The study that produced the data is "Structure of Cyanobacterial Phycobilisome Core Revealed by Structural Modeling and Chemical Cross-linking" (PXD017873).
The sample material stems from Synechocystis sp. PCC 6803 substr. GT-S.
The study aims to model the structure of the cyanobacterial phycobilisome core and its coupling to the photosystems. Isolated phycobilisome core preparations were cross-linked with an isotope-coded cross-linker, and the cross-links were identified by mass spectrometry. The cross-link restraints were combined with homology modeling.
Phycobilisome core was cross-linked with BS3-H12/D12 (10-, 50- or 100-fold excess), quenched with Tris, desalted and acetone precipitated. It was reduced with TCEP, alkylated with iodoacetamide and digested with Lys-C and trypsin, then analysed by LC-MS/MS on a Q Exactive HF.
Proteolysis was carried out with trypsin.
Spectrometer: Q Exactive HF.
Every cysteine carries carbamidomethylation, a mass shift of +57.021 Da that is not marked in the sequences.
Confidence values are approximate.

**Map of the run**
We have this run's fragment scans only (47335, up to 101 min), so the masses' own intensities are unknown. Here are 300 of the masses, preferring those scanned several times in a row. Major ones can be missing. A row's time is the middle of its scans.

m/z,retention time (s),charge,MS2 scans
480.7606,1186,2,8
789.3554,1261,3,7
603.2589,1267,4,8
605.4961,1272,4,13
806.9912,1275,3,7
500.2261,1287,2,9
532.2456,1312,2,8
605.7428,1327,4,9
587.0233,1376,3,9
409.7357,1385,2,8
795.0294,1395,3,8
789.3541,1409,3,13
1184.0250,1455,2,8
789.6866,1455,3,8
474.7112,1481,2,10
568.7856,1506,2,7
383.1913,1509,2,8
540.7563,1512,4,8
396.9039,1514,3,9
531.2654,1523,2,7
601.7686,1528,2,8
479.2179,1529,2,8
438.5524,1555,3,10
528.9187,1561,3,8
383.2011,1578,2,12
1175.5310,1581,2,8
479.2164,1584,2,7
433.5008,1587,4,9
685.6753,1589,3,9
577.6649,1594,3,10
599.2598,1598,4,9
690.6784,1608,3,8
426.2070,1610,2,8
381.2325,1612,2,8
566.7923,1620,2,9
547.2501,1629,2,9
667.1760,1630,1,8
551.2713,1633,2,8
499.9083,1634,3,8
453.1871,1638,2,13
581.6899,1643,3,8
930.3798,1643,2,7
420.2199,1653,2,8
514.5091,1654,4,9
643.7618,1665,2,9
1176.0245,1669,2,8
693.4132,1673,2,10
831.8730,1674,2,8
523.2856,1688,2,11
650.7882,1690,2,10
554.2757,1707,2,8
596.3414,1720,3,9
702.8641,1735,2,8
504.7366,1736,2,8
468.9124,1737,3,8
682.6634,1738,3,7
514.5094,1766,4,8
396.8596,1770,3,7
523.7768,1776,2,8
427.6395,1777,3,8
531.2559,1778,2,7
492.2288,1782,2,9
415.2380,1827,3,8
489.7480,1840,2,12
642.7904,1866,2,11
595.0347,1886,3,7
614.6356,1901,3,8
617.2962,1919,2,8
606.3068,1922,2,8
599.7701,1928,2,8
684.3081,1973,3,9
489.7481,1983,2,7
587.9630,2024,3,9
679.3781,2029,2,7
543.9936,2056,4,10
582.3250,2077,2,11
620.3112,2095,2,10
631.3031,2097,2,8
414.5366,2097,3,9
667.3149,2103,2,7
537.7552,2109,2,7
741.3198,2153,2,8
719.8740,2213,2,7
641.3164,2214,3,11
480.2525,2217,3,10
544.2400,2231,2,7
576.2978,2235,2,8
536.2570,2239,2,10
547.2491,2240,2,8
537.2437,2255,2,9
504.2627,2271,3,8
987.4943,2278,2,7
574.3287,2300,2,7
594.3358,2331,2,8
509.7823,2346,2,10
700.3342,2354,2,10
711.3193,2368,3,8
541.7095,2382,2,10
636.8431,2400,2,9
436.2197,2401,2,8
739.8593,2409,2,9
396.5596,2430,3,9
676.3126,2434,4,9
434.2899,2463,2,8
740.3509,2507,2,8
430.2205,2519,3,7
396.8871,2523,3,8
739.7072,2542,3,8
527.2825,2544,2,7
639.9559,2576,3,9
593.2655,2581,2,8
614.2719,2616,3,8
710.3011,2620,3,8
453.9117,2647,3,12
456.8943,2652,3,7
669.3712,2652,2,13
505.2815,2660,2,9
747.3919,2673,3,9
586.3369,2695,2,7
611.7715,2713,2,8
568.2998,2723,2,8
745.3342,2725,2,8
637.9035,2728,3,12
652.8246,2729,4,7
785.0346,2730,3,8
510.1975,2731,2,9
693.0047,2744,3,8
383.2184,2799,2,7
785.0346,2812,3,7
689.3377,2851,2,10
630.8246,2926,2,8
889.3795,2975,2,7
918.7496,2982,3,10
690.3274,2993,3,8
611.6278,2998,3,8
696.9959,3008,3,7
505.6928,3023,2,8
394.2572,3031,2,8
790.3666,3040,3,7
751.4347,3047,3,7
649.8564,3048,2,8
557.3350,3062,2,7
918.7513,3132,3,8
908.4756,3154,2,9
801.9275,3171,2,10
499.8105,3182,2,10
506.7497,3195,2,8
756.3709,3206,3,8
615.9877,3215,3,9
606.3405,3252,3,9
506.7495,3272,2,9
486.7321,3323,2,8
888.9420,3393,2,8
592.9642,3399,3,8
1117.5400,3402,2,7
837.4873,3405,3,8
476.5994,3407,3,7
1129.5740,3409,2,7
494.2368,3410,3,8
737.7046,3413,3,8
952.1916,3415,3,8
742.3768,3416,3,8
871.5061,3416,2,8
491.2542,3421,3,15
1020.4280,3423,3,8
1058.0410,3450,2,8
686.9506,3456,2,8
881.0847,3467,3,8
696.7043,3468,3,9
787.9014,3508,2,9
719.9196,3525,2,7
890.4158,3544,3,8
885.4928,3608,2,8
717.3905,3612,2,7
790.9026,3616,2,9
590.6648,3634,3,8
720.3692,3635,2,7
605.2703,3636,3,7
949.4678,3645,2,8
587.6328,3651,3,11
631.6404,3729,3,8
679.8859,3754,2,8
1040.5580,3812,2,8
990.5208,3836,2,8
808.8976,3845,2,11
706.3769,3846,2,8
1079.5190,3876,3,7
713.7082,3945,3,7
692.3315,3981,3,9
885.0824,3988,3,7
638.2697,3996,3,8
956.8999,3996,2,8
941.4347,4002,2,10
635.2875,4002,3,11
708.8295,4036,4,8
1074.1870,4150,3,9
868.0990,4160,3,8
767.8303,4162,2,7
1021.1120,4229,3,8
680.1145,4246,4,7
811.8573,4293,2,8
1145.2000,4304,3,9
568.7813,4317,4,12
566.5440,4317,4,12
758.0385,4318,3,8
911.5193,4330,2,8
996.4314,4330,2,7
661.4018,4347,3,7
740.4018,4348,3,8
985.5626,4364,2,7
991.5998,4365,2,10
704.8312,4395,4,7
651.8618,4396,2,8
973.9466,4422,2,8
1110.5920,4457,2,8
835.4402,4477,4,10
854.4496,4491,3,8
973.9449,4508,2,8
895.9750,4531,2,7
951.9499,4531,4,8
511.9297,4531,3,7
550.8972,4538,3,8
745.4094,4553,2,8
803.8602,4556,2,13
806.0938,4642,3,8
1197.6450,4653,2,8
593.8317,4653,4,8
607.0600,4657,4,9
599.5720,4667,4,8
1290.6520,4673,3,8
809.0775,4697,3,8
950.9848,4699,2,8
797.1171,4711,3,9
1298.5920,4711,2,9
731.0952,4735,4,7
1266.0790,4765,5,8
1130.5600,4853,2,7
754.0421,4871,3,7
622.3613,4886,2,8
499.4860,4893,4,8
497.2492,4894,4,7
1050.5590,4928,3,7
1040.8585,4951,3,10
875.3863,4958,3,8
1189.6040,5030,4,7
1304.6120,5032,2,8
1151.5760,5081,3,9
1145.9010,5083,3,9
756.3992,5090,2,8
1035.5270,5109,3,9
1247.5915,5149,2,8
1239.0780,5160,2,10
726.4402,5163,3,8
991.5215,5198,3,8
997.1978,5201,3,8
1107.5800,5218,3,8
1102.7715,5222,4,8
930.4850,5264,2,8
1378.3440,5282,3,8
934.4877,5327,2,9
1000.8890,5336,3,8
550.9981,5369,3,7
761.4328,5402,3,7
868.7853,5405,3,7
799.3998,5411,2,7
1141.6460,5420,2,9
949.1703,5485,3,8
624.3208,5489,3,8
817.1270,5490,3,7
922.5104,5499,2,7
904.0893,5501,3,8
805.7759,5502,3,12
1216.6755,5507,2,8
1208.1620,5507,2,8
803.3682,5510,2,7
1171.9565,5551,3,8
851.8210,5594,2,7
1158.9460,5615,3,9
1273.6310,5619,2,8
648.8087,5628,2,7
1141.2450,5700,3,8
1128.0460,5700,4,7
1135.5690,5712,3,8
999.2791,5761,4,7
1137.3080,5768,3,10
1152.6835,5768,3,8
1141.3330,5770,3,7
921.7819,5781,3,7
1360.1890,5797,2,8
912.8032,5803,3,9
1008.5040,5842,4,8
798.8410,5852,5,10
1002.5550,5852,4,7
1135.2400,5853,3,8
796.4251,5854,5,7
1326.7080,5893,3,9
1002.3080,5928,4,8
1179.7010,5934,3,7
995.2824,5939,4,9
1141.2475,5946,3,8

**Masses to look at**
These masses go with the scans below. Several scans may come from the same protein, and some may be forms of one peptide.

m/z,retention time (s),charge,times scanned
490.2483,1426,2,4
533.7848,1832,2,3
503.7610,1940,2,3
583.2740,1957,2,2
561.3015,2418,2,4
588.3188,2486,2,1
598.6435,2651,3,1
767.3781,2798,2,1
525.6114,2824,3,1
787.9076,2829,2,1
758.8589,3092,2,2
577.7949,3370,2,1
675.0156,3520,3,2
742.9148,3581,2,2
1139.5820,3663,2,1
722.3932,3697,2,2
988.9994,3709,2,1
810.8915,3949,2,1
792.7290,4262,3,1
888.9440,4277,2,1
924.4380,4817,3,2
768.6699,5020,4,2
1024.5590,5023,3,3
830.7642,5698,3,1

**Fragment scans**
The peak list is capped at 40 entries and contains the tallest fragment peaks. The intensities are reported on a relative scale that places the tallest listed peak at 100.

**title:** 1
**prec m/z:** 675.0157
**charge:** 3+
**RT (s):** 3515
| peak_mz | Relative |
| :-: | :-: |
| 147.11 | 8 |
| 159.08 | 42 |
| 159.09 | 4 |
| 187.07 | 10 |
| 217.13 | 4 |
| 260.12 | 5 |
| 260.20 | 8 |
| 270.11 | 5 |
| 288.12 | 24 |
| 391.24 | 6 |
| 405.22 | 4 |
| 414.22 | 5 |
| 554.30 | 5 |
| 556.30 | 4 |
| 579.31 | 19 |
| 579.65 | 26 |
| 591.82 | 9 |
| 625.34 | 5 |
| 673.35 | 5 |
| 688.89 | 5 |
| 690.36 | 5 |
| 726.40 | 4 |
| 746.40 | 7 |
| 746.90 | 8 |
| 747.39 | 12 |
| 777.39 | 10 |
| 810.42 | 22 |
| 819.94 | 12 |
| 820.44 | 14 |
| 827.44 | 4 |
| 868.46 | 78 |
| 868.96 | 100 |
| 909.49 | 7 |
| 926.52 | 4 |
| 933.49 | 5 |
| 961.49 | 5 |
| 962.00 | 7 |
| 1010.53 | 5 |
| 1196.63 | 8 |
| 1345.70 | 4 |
Peptide: TGEPFDRPITVGQAYMLK - 0.99
Assignments: y1 147.11; b2 159.08; internal GE 187.07; a3 260.12; y2 260.20; b3-H2O 270.11; b3 288.12; y3 391.24; y4 554.30; y15^3 579.31; y15^3 M+1 579.65; y5 625.34; y12^2 688.89; internal PFDRPI 726.40; y13^2 746.40; y13^2 M+1 746.90; y7 810.42; y14^2 819.94; y14^2 M+1 820.44; y15^2 868.46; y15^2 M+1 868.96; y8 909.49; y17^2 961.49; y9 1010.53

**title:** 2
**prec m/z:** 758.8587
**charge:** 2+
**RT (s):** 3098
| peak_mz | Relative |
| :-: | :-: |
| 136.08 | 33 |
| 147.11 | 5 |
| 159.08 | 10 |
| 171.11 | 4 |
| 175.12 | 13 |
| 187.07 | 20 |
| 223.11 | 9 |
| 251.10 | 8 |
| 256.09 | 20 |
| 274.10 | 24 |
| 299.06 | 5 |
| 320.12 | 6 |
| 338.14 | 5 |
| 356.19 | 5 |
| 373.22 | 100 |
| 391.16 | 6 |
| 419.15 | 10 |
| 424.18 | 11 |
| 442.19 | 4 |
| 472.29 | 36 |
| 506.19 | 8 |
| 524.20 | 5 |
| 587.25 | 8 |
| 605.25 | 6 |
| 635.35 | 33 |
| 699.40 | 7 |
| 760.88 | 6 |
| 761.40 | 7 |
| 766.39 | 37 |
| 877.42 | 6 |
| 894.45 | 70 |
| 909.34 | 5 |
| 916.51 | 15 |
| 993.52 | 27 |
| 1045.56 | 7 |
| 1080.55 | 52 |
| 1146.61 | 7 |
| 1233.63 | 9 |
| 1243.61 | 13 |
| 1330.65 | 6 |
Peptide: DASYSVQMYVPTR - 0.99
Assignments: imm Y 136.08; a2 159.08; y1 175.12; b2 187.07; internal SY-CO 223.11; internal SY 251.10; b3-H2O 256.09; b3 274.10; internal SYS-H2O 320.12; internal SYS 338.14; y3-NH3 356.19; y3 373.22; b4-H2O 419.15; y4 472.29; b5-H2O 506.19; b5 524.20; b6-H2O 605.25; y5 635.35; y6 766.39; y7-NH3 877.42; y7 894.45; y8 993.52; y9 1080.55; y10 1243.61; y11 1330.65

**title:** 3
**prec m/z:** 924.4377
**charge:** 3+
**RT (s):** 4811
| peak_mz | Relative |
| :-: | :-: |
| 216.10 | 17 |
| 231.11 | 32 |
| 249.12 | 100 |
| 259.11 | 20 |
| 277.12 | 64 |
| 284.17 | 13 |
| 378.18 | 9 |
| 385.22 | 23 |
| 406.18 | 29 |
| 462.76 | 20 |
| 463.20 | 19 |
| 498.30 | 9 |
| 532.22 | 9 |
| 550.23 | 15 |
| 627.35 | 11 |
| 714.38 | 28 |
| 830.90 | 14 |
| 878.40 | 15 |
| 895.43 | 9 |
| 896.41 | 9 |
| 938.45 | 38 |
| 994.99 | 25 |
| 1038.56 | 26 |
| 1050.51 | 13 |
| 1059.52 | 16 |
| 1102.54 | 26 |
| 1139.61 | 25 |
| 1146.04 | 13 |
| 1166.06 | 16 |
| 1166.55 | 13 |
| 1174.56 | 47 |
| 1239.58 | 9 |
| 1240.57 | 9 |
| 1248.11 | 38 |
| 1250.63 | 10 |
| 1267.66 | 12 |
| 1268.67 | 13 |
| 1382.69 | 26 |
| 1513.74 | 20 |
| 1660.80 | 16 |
Peptide: EFFGSSQLSQFMDQTNP(+15.99)LAELTHK - 0.99
Assignments: internal SQ 216.10; a2 249.12; b2-H2O 259.11; b2 277.12; y2 284.17; y3 385.22; b3-H2O 406.18; y8^2 462.76; b4-H2O 463.20; y4 498.30; b5-H2O 550.23; y5 627.35; y14^2 830.90; b8-H2O 878.40; b8 896.41; y16^2 938.45; y17^2 994.99; y9 1038.56; y18-NH3^2 1050.51; y19^2 1102.54; y10 1139.61; y20^2 1146.04; y21^2 1174.56; y22-NH3^2 1239.58; b11-H2O 1240.57; y22^2 1248.11; y11-NH3 1250.63; y11 1267.66; y11 M+1 1268.67; y12 1382.69; y13 1513.74; y14 1660.80

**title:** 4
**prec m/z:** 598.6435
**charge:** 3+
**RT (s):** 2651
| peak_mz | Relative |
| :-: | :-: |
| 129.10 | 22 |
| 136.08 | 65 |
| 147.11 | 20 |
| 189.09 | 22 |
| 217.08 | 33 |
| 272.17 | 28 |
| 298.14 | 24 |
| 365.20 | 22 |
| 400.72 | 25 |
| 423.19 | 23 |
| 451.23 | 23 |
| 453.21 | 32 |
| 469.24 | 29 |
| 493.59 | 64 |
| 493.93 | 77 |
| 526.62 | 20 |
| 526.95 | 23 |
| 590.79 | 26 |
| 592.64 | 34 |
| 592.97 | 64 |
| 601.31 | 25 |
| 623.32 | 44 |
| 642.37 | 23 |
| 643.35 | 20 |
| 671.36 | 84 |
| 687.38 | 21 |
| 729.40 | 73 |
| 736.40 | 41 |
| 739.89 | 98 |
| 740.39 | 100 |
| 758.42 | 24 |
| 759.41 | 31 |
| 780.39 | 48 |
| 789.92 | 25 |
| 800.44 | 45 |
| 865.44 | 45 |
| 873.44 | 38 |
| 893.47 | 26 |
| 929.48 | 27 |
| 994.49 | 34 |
Peptide: DTVHGLLEEASQRPNK - 0.99
Assignments: y1-H2O 129.10; y1 147.11; a2 189.09; b2 217.08; b3-H2O 298.14; y6^2 365.20; y7^2 400.72; b4 453.21; y13^3 493.59; y13^3 M+1 493.93; y14^3 526.62; y14^3 M+1 526.95; p-H2O^3 592.64; p-NH3^3 592.97; b6 623.32; y5 642.37; y12^2 671.36; y6 729.40; b7 736.40; y13^2 739.89; y13^2 M+1 740.39; y7 800.44; b8 865.44; y8 929.48; b9 994.49

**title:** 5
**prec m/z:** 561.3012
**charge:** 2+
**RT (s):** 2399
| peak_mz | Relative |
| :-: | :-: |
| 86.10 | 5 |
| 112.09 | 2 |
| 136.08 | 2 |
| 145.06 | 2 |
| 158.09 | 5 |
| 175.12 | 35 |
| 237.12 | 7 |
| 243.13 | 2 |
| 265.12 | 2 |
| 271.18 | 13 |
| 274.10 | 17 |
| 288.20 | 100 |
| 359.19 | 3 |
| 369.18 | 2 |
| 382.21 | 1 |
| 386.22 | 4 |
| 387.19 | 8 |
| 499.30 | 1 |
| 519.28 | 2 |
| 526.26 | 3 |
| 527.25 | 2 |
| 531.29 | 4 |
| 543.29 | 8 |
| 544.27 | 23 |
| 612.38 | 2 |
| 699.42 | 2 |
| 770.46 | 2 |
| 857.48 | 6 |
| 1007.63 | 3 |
Peptide: TYSASLIPNR - 0.99
Assignments: imm L/I 86.10; imm R-NH3 112.09; imm Y 136.08; y1-NH3 158.09; y1 175.12; a2 237.12; b2 265.12; internal SASL 359.19; y3 386.22; y4 499.30; y5 612.38; y6 699.42; y7 770.46; y8 857.48

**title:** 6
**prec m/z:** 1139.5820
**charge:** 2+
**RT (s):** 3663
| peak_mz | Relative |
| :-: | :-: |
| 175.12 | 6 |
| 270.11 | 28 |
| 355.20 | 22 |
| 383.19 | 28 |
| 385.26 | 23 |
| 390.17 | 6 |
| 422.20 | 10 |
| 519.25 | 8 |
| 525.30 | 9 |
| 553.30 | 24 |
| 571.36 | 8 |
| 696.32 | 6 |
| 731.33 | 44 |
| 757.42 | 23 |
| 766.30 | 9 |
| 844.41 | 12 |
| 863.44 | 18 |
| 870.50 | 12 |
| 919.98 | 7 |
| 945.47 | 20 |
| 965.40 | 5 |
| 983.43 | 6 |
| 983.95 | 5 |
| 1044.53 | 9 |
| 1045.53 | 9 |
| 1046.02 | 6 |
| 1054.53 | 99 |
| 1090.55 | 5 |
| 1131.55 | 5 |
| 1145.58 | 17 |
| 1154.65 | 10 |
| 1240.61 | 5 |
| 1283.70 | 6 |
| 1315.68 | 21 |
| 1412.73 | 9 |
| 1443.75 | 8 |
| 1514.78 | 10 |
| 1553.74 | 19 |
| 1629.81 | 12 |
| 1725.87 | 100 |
Peptide: VAPGDIPTDEEGNIIGESVPIR - 0.99
Assignments: y1 175.12; internal PGD 270.11; internal PGDI 383.19; y3 385.26; b5-H2O 422.20; a6 525.30; b6 553.30; y5 571.36; y7 757.42; y16^2 863.44; y8 870.50; y17^2 919.98; y20-H2O^2 1045.53; y20-NH3^2 1046.02; y20^2 1054.53; y11 1154.65; y12 1283.70; y13 1412.73; y16 1725.87

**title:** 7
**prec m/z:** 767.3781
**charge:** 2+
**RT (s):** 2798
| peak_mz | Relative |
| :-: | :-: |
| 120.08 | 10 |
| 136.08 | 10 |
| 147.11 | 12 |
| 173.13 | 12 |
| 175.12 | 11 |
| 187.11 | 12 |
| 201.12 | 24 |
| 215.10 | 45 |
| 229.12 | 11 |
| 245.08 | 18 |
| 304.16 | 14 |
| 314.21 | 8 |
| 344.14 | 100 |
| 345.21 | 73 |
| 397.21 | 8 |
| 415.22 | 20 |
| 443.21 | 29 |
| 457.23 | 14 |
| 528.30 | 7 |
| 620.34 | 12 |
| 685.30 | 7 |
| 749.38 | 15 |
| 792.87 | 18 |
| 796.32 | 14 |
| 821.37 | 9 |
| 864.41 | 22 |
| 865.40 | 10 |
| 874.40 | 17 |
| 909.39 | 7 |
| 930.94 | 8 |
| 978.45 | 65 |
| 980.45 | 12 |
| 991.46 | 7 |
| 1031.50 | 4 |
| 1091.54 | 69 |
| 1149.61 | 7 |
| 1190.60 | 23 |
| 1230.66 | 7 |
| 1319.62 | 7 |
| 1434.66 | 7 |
Peptide: VDEVLNDEFQPTK - 0.99
Assignments: imm F 120.08; y1 147.11; a2 187.11; internal EV-CO 201.12; b2 215.10; internal EV 229.12; internal DE 245.08; b3 344.14; y3 345.21; a4 415.22; b4 443.21; internal DEVL 457.23; y5 620.34; y6 749.38; y7 864.41; y8 978.45; y9 1091.54; y10 1190.60

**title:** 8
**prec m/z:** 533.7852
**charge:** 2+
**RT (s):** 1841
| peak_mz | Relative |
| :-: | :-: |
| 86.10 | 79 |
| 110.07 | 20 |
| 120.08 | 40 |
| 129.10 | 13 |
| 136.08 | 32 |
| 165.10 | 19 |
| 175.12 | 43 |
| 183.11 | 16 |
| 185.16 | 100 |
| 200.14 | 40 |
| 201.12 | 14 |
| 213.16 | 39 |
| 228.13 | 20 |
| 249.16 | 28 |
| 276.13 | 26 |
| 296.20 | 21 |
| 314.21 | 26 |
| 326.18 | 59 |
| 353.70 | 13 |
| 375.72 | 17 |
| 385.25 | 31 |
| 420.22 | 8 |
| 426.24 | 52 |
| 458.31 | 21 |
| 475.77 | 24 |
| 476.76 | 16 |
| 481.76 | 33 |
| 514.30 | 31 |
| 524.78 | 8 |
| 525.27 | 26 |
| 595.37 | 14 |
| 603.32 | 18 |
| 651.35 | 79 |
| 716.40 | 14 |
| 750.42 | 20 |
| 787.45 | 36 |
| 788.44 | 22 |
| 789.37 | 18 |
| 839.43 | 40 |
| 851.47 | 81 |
Peptide: NLDEHGIIR - 0.99
Assignments: imm L/I 86.10; imm H 110.07; y1 175.12; a2 200.14; b2 228.13; y6-H2O^2 353.70; y7^2 420.22; y4 458.31; y8^2 476.76; p-H2O^2 524.78; p-NH3^2 525.27; y5 595.37; y7 839.43
Probably mixed in: LVTVHEPIR (2+, m/z 532.32): b2 213.16; b3 314.21; y3 385.25; y4 514.30; y5 651.35; y6 750.42; y7 851.47

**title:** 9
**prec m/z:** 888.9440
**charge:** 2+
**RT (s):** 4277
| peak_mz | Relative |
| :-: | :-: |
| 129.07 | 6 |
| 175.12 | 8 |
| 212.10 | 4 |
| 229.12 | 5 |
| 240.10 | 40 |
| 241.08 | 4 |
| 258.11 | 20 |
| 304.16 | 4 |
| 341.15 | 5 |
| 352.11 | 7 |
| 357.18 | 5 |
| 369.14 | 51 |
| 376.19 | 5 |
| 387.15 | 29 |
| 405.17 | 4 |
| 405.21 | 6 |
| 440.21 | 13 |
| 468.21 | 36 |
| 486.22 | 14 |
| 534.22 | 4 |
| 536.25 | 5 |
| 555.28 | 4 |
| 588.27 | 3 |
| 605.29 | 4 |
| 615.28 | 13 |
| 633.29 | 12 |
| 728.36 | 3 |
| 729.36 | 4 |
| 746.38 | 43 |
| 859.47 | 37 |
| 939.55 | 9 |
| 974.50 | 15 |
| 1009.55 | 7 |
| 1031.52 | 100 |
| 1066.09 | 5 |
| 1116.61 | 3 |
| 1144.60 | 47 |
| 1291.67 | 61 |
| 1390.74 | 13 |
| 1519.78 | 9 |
Peptide: EQEVFIGDLPLMTER - 0.99
Assignments: y1 175.12; internal EV 229.12; b2-H2O 240.10; b2-NH3 241.08; b2 258.11; y2 304.16; internal QEV 357.18; b3-H2O 369.14; internal EVF 376.19; b3 387.15; y3 405.21; b4-H2O 468.21; b4 486.22; y4 536.25; a5 605.29; b5-H2O 615.28; b5 633.29; b6-H2O 728.36; y7 859.47; y8 974.50; y10 1144.60; y11 1291.67; y12 1390.74; y13 1519.78

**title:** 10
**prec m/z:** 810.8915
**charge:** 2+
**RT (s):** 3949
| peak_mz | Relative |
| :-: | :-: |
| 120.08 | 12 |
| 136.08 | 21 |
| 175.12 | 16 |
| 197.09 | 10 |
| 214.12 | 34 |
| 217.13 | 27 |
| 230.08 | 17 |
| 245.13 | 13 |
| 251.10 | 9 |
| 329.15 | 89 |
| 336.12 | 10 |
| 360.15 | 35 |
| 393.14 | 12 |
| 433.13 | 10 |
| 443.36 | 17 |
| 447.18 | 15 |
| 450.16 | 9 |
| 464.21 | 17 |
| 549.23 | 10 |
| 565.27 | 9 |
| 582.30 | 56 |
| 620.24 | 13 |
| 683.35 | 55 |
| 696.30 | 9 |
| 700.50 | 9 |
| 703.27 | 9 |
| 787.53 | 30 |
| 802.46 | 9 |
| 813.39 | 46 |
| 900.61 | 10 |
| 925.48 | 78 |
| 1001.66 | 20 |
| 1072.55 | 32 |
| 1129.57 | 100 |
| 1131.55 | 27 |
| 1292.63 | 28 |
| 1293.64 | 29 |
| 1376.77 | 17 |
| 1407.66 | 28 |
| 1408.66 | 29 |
Peptide: VNDYGFIETPYFR - 0.99
Assignments: imm F 120.08; imm Y 136.08; y1 175.12; b2-NH3 197.09; b2 214.12; internal ND 230.08; b3 329.15; internal DYG 336.12; internal NDY 393.14; internal NDYG 450.16; b5 549.23; y4-NH3 565.27; y4 582.30; y5 683.35; b6 696.30; y7 925.48; y8 1072.55; y9 1129.57; y10 1292.63; y10 M+1 1293.64; y11 1407.66; y11 M+1 1408.66

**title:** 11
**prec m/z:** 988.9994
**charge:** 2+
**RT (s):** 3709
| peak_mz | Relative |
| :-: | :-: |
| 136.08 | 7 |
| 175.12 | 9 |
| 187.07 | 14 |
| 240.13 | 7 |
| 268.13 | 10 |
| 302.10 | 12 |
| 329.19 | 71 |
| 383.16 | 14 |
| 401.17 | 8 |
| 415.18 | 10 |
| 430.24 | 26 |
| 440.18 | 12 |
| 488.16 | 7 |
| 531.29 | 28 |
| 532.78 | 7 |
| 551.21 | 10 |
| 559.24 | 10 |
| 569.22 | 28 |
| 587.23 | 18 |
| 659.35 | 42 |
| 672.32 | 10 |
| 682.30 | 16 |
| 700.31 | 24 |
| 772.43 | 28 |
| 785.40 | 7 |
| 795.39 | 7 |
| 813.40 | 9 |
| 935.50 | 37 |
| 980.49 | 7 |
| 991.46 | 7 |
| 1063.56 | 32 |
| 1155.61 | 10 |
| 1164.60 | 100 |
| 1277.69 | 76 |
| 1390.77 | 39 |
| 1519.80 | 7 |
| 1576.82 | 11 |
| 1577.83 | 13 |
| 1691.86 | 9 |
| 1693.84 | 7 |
Peptide: EGVDGEIITQYIQTTPGR - 0.99
Assignments: imm Y 136.08; y1 175.12; b2 187.07; b3-H2O 268.13; internal DGE 302.10; y3 329.19; b4-H2O 383.16; b4 401.17; internal DGEI 415.18; y4 430.24; b5-H2O 440.18; y5 531.29; a6 559.24; b6-H2O 569.22; b6 587.23; y6 659.35; a7 672.32; b7-H2O 682.30; b7 700.31; y7 772.43; a8 785.40; b8-H2O 795.39; b8 813.40; y8 935.50; p-NH3^2 980.49; y9 1063.56; y10 1164.60; y11 1277.69; y12 1390.77; y13 1519.80; y14 1576.82; y14 M+1 1577.83; y15 1691.86

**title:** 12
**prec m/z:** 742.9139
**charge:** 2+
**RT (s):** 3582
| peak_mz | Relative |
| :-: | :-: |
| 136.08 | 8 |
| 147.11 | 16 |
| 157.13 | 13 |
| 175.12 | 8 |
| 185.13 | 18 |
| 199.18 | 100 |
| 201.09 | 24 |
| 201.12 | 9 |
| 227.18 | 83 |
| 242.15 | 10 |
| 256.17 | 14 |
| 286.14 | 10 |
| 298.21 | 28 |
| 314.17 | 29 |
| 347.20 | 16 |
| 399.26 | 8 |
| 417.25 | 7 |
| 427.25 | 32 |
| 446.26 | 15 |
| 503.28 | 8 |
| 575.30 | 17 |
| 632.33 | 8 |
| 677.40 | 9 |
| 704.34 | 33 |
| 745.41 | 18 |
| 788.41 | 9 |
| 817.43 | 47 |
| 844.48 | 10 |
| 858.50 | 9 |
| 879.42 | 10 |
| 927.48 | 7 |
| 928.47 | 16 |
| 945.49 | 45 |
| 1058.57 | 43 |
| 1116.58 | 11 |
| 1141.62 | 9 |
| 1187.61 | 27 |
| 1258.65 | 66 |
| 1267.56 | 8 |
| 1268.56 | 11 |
Peptide: LLAELQLEEVAEK - 0.99
Assignments: y1 147.11; internal LA-CO 157.13; internal LA 185.13; a2 199.18; internal AE 201.09; b2 227.18; internal LQ 242.15; b3 298.21; internal LAE 314.17; y3 347.20; b4 427.25; y4 446.26; y5 575.30; y6 704.34; y7 817.43; y8-H2O 927.48; y8-NH3 928.47; y8 945.49; y9 1058.57; y10 1187.61; y11 1258.65

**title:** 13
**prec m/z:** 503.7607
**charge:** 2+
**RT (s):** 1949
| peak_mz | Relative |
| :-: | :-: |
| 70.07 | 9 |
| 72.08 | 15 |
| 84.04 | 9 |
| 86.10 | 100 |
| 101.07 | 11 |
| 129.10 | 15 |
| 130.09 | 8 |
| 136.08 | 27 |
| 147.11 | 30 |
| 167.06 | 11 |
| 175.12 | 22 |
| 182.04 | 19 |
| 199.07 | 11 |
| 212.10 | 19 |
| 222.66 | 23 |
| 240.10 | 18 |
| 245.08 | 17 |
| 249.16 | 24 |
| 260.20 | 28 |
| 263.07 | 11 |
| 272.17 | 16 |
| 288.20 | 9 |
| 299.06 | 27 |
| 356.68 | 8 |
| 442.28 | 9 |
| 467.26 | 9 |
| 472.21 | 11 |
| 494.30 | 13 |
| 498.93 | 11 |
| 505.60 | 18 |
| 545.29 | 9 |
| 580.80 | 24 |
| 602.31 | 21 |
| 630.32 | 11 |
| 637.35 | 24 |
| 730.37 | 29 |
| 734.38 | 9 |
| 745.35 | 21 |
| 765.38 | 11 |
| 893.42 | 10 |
Peptide: IYQCGLPR - 0.99
Assignments: imm P 70.07; imm Q-NH3 84.04; imm L/I 86.10; imm Q 101.07; imm Y 136.08; y1 175.12; a2 249.16; y2 272.17; y4 442.28; y5 602.31; y6 730.37; y7 893.42

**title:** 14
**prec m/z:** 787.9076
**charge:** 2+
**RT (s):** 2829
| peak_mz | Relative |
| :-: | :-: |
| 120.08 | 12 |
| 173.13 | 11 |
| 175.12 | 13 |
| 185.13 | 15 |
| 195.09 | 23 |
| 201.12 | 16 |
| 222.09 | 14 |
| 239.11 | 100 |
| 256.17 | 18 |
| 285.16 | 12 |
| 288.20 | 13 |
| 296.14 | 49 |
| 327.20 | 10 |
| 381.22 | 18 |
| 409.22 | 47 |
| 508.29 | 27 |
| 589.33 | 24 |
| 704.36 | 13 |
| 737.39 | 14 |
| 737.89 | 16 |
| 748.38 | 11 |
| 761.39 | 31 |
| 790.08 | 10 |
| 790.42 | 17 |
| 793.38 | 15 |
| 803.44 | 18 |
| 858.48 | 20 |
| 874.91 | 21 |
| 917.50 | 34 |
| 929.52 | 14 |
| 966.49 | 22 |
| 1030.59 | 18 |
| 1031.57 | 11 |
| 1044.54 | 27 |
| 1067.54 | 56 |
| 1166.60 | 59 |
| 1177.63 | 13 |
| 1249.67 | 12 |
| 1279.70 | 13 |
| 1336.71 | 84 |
Peptide: THGIVTYVDATEIR - 0.90
Assignments: internal VT-CO 173.13; y1 175.12; internal HG 195.09; internal VT 201.12; b2 239.11; y2 288.20; b3 296.14; a4 381.22; b4 409.22; b5 508.29; y5 589.33; y6 704.36; y13^2 737.39; y13^2 M+1 737.89; y8 966.49; y9 1067.54; y10 1166.60; y11 1279.70; y12 1336.71
Probably mixed in: IAAAAM(+15.99)INANSATIVK (2+, m/z 787.93): b2 185.13; b3 256.17; b4 327.20; y9 917.50; y10 1030.59

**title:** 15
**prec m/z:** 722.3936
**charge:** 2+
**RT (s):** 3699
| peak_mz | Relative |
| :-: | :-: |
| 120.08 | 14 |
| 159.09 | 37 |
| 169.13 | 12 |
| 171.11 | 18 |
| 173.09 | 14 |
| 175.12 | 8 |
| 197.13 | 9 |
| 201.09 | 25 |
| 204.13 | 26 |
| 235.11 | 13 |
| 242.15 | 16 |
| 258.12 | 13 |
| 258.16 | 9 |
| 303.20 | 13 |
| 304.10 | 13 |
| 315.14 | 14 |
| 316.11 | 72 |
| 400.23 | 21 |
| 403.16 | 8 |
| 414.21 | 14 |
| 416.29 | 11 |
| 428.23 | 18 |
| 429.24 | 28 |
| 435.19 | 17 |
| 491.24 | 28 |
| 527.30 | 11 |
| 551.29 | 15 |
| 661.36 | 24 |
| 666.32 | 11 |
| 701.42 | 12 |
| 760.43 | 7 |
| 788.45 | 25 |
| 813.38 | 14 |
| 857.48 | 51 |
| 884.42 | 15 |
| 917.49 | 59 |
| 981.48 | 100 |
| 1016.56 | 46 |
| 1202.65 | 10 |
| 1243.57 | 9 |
Peptide: IGAWVESGDILVGK - 0.99
Assignments: imm W 159.09; b2 171.11; y2 204.13; b3 242.15; y3 303.20; internal GAW 315.14; a4 400.23; internal GAWV 414.21; y4 416.29; b4 428.23; b5 527.30; y7 701.42; y8 788.45; y9 917.49; y10 1016.56; y11 1202.65

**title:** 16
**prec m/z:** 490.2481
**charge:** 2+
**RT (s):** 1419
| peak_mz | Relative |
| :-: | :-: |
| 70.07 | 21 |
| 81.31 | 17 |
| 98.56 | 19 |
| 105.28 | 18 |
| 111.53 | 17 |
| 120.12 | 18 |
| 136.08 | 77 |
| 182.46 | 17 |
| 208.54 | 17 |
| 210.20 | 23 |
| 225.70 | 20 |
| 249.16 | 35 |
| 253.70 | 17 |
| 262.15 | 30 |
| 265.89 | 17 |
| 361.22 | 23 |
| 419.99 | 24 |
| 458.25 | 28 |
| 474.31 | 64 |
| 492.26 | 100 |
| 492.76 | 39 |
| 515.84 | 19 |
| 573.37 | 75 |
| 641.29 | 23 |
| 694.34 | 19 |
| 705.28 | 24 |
Peptide: DSGM(+15.99)VIVSR - 0.99
Assignments: y2 262.15; y3 361.22; p-CH4SO^2 458.25; y4 474.31; y5 573.37

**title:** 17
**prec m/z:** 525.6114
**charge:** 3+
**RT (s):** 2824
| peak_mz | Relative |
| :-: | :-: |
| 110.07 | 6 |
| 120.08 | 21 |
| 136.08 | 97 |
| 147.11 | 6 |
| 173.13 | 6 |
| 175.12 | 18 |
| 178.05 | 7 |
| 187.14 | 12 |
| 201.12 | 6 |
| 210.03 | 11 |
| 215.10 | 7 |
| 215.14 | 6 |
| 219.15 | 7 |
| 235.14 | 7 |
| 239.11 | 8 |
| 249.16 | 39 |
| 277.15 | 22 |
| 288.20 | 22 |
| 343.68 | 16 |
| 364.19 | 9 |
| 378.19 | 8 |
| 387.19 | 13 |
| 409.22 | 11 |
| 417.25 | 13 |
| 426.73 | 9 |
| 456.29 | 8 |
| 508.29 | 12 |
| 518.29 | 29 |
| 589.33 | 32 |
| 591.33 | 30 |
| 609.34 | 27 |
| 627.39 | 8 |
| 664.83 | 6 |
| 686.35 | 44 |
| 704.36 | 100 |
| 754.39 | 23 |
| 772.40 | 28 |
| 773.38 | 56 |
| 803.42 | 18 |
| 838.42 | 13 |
The same neutral mass as scan 14, in a different charge state and at about the same time. The peaks in common include that scan's b2, b4, b5, y1, y2, y5 and y6.
Peptide: THGIVTYVDATEIR - 0.99
Assignments: imm H 110.07; imm Y 136.08; internal VT-CO 173.13; y1 175.12; internal VT 201.12; internal VD 215.10; b2 239.11; y2 288.20; y6-H2O^2 343.68; internal VTY 364.19; b4 409.22; y3 417.25; b5 508.29; y4 518.29; y5 589.33; b6-H2O 591.33; b6 609.34; y6-H2O 686.35; y6 704.36; b7-H2O 754.39; b7 772.40; y7 803.42

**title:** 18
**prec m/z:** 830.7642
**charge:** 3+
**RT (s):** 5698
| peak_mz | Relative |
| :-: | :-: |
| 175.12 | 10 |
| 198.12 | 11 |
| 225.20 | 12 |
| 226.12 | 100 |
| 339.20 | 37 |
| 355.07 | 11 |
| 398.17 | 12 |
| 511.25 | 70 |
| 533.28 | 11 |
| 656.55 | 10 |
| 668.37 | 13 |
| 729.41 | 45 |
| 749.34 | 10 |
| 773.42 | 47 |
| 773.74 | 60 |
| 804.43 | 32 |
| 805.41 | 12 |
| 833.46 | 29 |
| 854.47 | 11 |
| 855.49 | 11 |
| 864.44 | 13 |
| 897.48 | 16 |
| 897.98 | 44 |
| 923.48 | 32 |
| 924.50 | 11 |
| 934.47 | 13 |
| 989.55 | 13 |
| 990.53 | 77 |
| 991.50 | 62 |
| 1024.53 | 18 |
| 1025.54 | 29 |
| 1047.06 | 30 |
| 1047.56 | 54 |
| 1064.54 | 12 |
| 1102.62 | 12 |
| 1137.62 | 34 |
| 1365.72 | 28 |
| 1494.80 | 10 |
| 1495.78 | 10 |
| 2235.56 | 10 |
Peptide: GDPQIWSVLEEVITGHPVMLNR - 0.99
Assignments: y1 175.12; internal PQI 339.20; b4 398.17; b5 511.25; y4 533.28; y6 729.41; y20^3 773.42; y14^2 804.43; y16^2 897.48; y8 923.48; y17^2 990.53; y9 1024.53; y18^2 1047.06; y18^2 M+1 1047.56; y10 1137.62; y12 1365.72

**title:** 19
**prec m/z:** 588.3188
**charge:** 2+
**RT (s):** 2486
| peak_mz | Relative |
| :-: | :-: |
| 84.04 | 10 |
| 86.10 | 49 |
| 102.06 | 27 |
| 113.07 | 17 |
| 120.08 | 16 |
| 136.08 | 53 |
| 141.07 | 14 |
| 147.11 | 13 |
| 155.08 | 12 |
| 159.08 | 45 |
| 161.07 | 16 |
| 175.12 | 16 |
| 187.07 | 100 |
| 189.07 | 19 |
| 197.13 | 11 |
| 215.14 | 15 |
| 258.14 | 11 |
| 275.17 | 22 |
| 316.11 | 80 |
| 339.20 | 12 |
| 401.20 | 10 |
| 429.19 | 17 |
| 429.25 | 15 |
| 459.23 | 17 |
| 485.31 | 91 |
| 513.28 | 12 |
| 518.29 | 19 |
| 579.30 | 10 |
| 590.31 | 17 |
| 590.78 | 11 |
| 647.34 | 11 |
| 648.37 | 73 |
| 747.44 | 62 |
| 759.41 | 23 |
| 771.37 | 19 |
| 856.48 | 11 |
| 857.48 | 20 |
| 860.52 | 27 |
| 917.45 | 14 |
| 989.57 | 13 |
Peptide: GEEIVYPIQK - 0.99
Assignments: imm E-H2O 84.04; imm L/I 86.10; imm E 102.06; imm Y 136.08; y1 147.11; a2 159.08; b2 187.07; y2-NH3 258.14; y2 275.17; b3 316.11; internal PIQ 339.20; y4 485.31; y5 648.37; y6 747.44; y7 860.52; y8 989.57

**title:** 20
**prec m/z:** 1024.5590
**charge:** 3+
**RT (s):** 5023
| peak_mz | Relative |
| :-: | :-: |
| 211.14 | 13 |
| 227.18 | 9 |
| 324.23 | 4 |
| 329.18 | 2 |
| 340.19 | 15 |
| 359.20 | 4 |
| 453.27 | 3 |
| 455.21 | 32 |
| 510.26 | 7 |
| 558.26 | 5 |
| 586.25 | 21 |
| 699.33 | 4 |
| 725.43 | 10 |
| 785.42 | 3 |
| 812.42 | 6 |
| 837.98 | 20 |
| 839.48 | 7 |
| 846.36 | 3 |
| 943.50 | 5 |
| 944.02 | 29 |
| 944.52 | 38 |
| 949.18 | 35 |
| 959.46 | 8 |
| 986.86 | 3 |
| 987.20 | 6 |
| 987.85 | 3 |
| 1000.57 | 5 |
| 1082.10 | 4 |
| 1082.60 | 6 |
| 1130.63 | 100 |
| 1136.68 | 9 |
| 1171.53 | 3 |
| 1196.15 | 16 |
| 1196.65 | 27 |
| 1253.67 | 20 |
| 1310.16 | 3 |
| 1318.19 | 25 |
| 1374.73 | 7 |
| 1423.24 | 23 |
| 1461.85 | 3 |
Peptide: ILPIEDMPYLPDGRPIDIALNPLGVPSR - 0.99
Assignments: internal LP 211.14; b2 227.18; b3 324.23; internal PIE 340.19; y3 359.20; internal LPIE 453.27; internal PIED 455.21; internal PIEDM 586.25; y7 725.43; b7 812.42; y16^2 837.98; y8 839.48; y18^2 944.02; y18^2 M+1 944.52; y27^3 986.86; y27^3 M+1 987.20; y19^2 1000.57; y20^2 1082.10; y20^2 M+1 1082.60; y21^2 1130.63; y11 1136.68; y22^2 1196.15; y22^2 M+1 1196.65; y23^2 1253.67; y24^2 1318.19; y25^2 1374.73; y26^2 1423.24; y14 1461.85

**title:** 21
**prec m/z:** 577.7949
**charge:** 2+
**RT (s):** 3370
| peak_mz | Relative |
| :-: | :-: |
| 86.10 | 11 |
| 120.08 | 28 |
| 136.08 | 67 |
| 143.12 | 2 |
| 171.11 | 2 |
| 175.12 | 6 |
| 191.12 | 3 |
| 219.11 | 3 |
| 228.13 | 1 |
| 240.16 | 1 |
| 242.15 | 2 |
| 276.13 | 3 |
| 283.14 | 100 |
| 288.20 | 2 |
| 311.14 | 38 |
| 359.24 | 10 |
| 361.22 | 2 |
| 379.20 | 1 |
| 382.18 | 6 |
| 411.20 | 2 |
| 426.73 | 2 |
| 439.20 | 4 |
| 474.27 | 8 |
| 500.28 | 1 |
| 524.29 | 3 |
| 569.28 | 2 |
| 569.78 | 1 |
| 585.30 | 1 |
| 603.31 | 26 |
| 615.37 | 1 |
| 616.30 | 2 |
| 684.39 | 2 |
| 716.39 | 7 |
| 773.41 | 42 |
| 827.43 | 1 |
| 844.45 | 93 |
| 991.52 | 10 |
Peptide: YFAGIEDALR - 0.99
Assignments: imm L/I 86.10; imm F 120.08; imm Y 136.08; internal GI-CO 143.12; internal GI 171.11; y1 175.12; internal FA-CO 191.12; internal FA 219.11; internal AGI 242.15; internal FAG 276.13; a2 283.14; y2 288.20; b2 311.14; y3 359.24; b3 382.18; a4 411.20; b4 439.20; y4 474.27; p-NH3^2 569.28; y5-H2O 585.30; y5 603.31; y6 716.39; y7 773.41; y8-NH3 827.43; y8 844.45; y9 991.52

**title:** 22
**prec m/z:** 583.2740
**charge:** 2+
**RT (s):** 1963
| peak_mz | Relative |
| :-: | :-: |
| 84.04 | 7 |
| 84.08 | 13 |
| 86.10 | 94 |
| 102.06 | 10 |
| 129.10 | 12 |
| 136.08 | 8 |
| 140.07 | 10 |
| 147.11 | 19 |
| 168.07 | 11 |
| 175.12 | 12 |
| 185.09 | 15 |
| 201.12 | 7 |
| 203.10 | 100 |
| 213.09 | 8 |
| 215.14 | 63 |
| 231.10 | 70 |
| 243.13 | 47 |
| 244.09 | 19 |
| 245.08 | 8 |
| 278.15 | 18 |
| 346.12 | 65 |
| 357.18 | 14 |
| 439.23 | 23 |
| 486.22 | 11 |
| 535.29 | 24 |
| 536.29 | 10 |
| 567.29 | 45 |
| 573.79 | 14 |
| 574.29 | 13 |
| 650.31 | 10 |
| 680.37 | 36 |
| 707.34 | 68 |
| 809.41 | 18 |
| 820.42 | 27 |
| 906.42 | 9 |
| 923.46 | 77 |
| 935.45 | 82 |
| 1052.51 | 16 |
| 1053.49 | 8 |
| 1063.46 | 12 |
Peptide: TEDLGDGTVMK - 0.99
Assignments: imm E-H2O 84.04; imm K-NH3 84.08; imm L/I 86.10; imm E 102.06; y1-H2O 129.10; y1 147.11; internal TV 201.12; a2 203.10; b2-H2O 213.09; b2 231.10; internal ED 245.08; y2 278.15; b3 346.12; y5 535.29; y6 650.31; y7 707.34; y8 820.42; y9 935.45

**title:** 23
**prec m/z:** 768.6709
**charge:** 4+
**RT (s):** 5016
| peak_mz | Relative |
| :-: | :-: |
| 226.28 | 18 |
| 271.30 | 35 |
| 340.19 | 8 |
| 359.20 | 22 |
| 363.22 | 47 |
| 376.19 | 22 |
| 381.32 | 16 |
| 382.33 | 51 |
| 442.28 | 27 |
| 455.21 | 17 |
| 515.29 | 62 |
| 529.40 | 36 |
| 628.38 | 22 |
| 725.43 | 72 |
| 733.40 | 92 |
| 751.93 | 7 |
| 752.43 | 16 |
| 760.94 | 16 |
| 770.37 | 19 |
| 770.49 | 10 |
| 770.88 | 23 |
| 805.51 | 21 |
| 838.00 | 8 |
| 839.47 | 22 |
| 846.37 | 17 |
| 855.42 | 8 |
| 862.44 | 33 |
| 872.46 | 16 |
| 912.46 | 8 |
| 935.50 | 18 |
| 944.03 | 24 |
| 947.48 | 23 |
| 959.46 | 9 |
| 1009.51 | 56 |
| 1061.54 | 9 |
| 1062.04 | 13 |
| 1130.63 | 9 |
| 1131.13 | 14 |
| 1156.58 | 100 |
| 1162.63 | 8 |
The same neutral mass as scan 20, at another charge and at about the same time. Recurring here: scan 20's y3, y7, y8, y18^2 and y21^2.
Peptide: ILPIEDMPYLPDGRPIDIALNPLGVPSR - 0.90
Assignments: internal PIE 340.19; y3 359.20; y7^2 363.22; internal PIED 455.21; y5 515.29; y6 628.38; y7 725.43; y8 839.47; y18^2 944.03; y21^2 1130.63; y21^2 M+1 1131.13

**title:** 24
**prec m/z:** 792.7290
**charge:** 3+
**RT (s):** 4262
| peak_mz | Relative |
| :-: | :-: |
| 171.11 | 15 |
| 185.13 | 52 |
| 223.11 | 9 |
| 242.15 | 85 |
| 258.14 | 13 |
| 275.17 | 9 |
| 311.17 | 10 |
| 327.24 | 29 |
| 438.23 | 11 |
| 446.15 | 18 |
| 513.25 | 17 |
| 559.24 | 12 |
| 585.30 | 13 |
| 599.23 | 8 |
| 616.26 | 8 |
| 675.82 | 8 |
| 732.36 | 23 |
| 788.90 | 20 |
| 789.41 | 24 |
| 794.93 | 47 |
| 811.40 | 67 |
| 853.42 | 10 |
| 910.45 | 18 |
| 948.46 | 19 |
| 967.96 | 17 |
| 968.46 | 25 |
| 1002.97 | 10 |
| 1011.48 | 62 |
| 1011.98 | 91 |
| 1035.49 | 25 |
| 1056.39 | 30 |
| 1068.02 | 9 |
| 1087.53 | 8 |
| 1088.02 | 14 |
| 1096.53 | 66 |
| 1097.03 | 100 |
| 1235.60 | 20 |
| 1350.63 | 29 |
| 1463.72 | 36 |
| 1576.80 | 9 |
Peptide: AIGLSDNEILDSLSHPEFYQK - 0.99
Assignments: internal IG 171.11; b2 185.13; b3 242.15; y2-NH3 258.14; y2 275.17; y3 438.23; internal SDNE 446.15; y4 585.30; y11^2 675.82; y12^2 732.36; y13^2 788.90; y13^2 M+1 789.41; y6 811.40; y14^2 853.42; y15^2 910.45; y7 948.46; y16^2 967.96; y16^2 M+1 968.46; y17-NH3^2 1002.97; y17^2 1011.48; y17^2 M+1 1011.98; y8 1035.49; y18^2 1068.02; y19-H2O^2 1087.53; y19-NH3^2 1088.02; y19^2 1096.53; y19^2 M+1 1097.03; y10 1235.60; y11 1350.63; y12 1463.72; y13 1576.80

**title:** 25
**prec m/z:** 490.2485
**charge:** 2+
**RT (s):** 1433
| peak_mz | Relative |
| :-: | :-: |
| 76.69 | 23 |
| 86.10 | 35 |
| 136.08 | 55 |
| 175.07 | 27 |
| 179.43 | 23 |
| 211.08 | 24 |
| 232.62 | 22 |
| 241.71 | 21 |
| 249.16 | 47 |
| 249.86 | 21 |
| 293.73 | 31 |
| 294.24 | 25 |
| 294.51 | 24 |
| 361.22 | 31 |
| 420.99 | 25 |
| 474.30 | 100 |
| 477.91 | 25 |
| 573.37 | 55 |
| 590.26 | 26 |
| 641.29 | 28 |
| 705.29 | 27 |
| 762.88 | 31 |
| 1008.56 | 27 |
The same precursor as scan 16 and at about the same time. Recurring here: that scan's y3, y4 and y5.
Peptide: DSGM(+15.99)VIVSR - 0.90
Assignments: imm L/I 86.10; a2 175.07; y3 361.22; y4 474.30; y5 573.37

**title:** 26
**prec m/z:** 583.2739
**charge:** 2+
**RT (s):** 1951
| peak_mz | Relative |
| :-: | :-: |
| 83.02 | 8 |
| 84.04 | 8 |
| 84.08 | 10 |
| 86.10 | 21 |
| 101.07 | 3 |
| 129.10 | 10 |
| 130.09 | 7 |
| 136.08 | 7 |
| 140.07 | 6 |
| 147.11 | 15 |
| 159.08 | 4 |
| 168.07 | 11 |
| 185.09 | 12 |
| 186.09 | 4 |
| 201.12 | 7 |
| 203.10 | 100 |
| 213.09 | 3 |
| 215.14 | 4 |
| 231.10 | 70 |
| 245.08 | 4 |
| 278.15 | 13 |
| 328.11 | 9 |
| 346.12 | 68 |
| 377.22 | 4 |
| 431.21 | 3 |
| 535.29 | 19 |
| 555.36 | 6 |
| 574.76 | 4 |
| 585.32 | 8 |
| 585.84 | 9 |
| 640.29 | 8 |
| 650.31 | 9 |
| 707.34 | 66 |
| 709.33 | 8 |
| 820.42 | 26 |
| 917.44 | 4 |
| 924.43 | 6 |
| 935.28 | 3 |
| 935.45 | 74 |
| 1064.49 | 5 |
Same precursor as scan 22 and at about the same time. Recurring here: scan 22's b3, y1, y2, y5, y6, y7, y8 and y9.
Peptide: TEDLGDGTVMK - 0.99
Assignments: imm E-H2O 84.04; imm K-NH3 84.08; imm L/I 86.10; y1-H2O 129.10; y1-NH3 130.09; y1 147.11; internal GT 159.08; internal TV 201.12; a2 203.10; b2-H2O 213.09; b2 231.10; internal ED 245.08; y2 278.15; b3-H2O 328.11; b3 346.12; y3 377.22; y5 535.29; p-NH3^2 574.76; y6 650.31; y7 707.34; y8 820.42; y9-H2O 917.44; y9 935.45; y10 1064.49

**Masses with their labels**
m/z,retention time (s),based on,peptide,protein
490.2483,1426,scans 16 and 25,DSGM(+15.99)VIVSR,rpoB
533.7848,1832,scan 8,NLDEHGIIR,rpoB
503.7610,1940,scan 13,IYQCGLPR,rpoC1
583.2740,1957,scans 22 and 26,TEDLGDGTVMK,rpoC1
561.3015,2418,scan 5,TYSASLIPNR,rpoB
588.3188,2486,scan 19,GEEIVYPIQK,rpoB
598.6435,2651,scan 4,DTVHGLLEEASQRPNK,rpoB
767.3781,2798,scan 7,VDEVLNDEFQPTK,Sll1359 protein (P73509)
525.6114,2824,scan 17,THGIVTYVDATEIR,rpoB
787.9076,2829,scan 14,THGIVTYVDATEIR,rpoB
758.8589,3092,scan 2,DASYSVQMYVPTR,rpoB
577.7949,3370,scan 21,YFAGIEDALR,rpoC1
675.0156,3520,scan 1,TGEPFDRPITVGQAYMLK,rpoB
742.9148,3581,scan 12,LLAELQLEEVAEK,rpoC1
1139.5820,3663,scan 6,VAPGDIPTDEEGNIIGESVPIR,rpoB
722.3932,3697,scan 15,IGAWVESGDILVGK,rpoB
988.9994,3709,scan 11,EGVDGEIITQYIQTTPGR,rpoC1
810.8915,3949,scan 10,VNDYGFIETPYFR,rpoB
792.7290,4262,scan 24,AIGLSDNEILDSLSHPEFYQK,rpoB
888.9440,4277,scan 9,EQEVFIGDLPLMTER,rpoB
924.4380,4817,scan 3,EFFGSSQLSQFMDQTNP(+15.99)LAELTHK,rpoB
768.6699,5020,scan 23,ILPIEDMPYLPDGRPIDIALNPLGVPSR,rpoB
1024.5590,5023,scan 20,ILPIEDMPYLPDGRPIDIALNPLGVPSR,rpoB
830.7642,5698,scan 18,GDPQIWSVLEEVITGHPVMLNR,rpoC1

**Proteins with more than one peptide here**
- Scans 1, 2, 3, 4, 5, 6, 8, 9, 10, 14, 15, 16, 17, 19, 20, 23, 24 and 25: 15 peptides of DNA-directed RNA polymerase subunit beta (rpoB, P77965). These scans cover residues 70-82, 93-107, 142-151, 183-203, 358-381, 435-447, 472-493, 567-589, 602-611, 720-742, 835-862, 900-915 and 934-951 of its 1102 residues.
- Scans 11, 12, 13, 18, 21, 22 and 26: 6 peptides of DNA-directed RNA polymerase subunit gamma (rpoC1, P74177). These scans cover residues 196-208, 370-377, 411-432, 534-543, 577-587 and 596-613 of its 626 residues.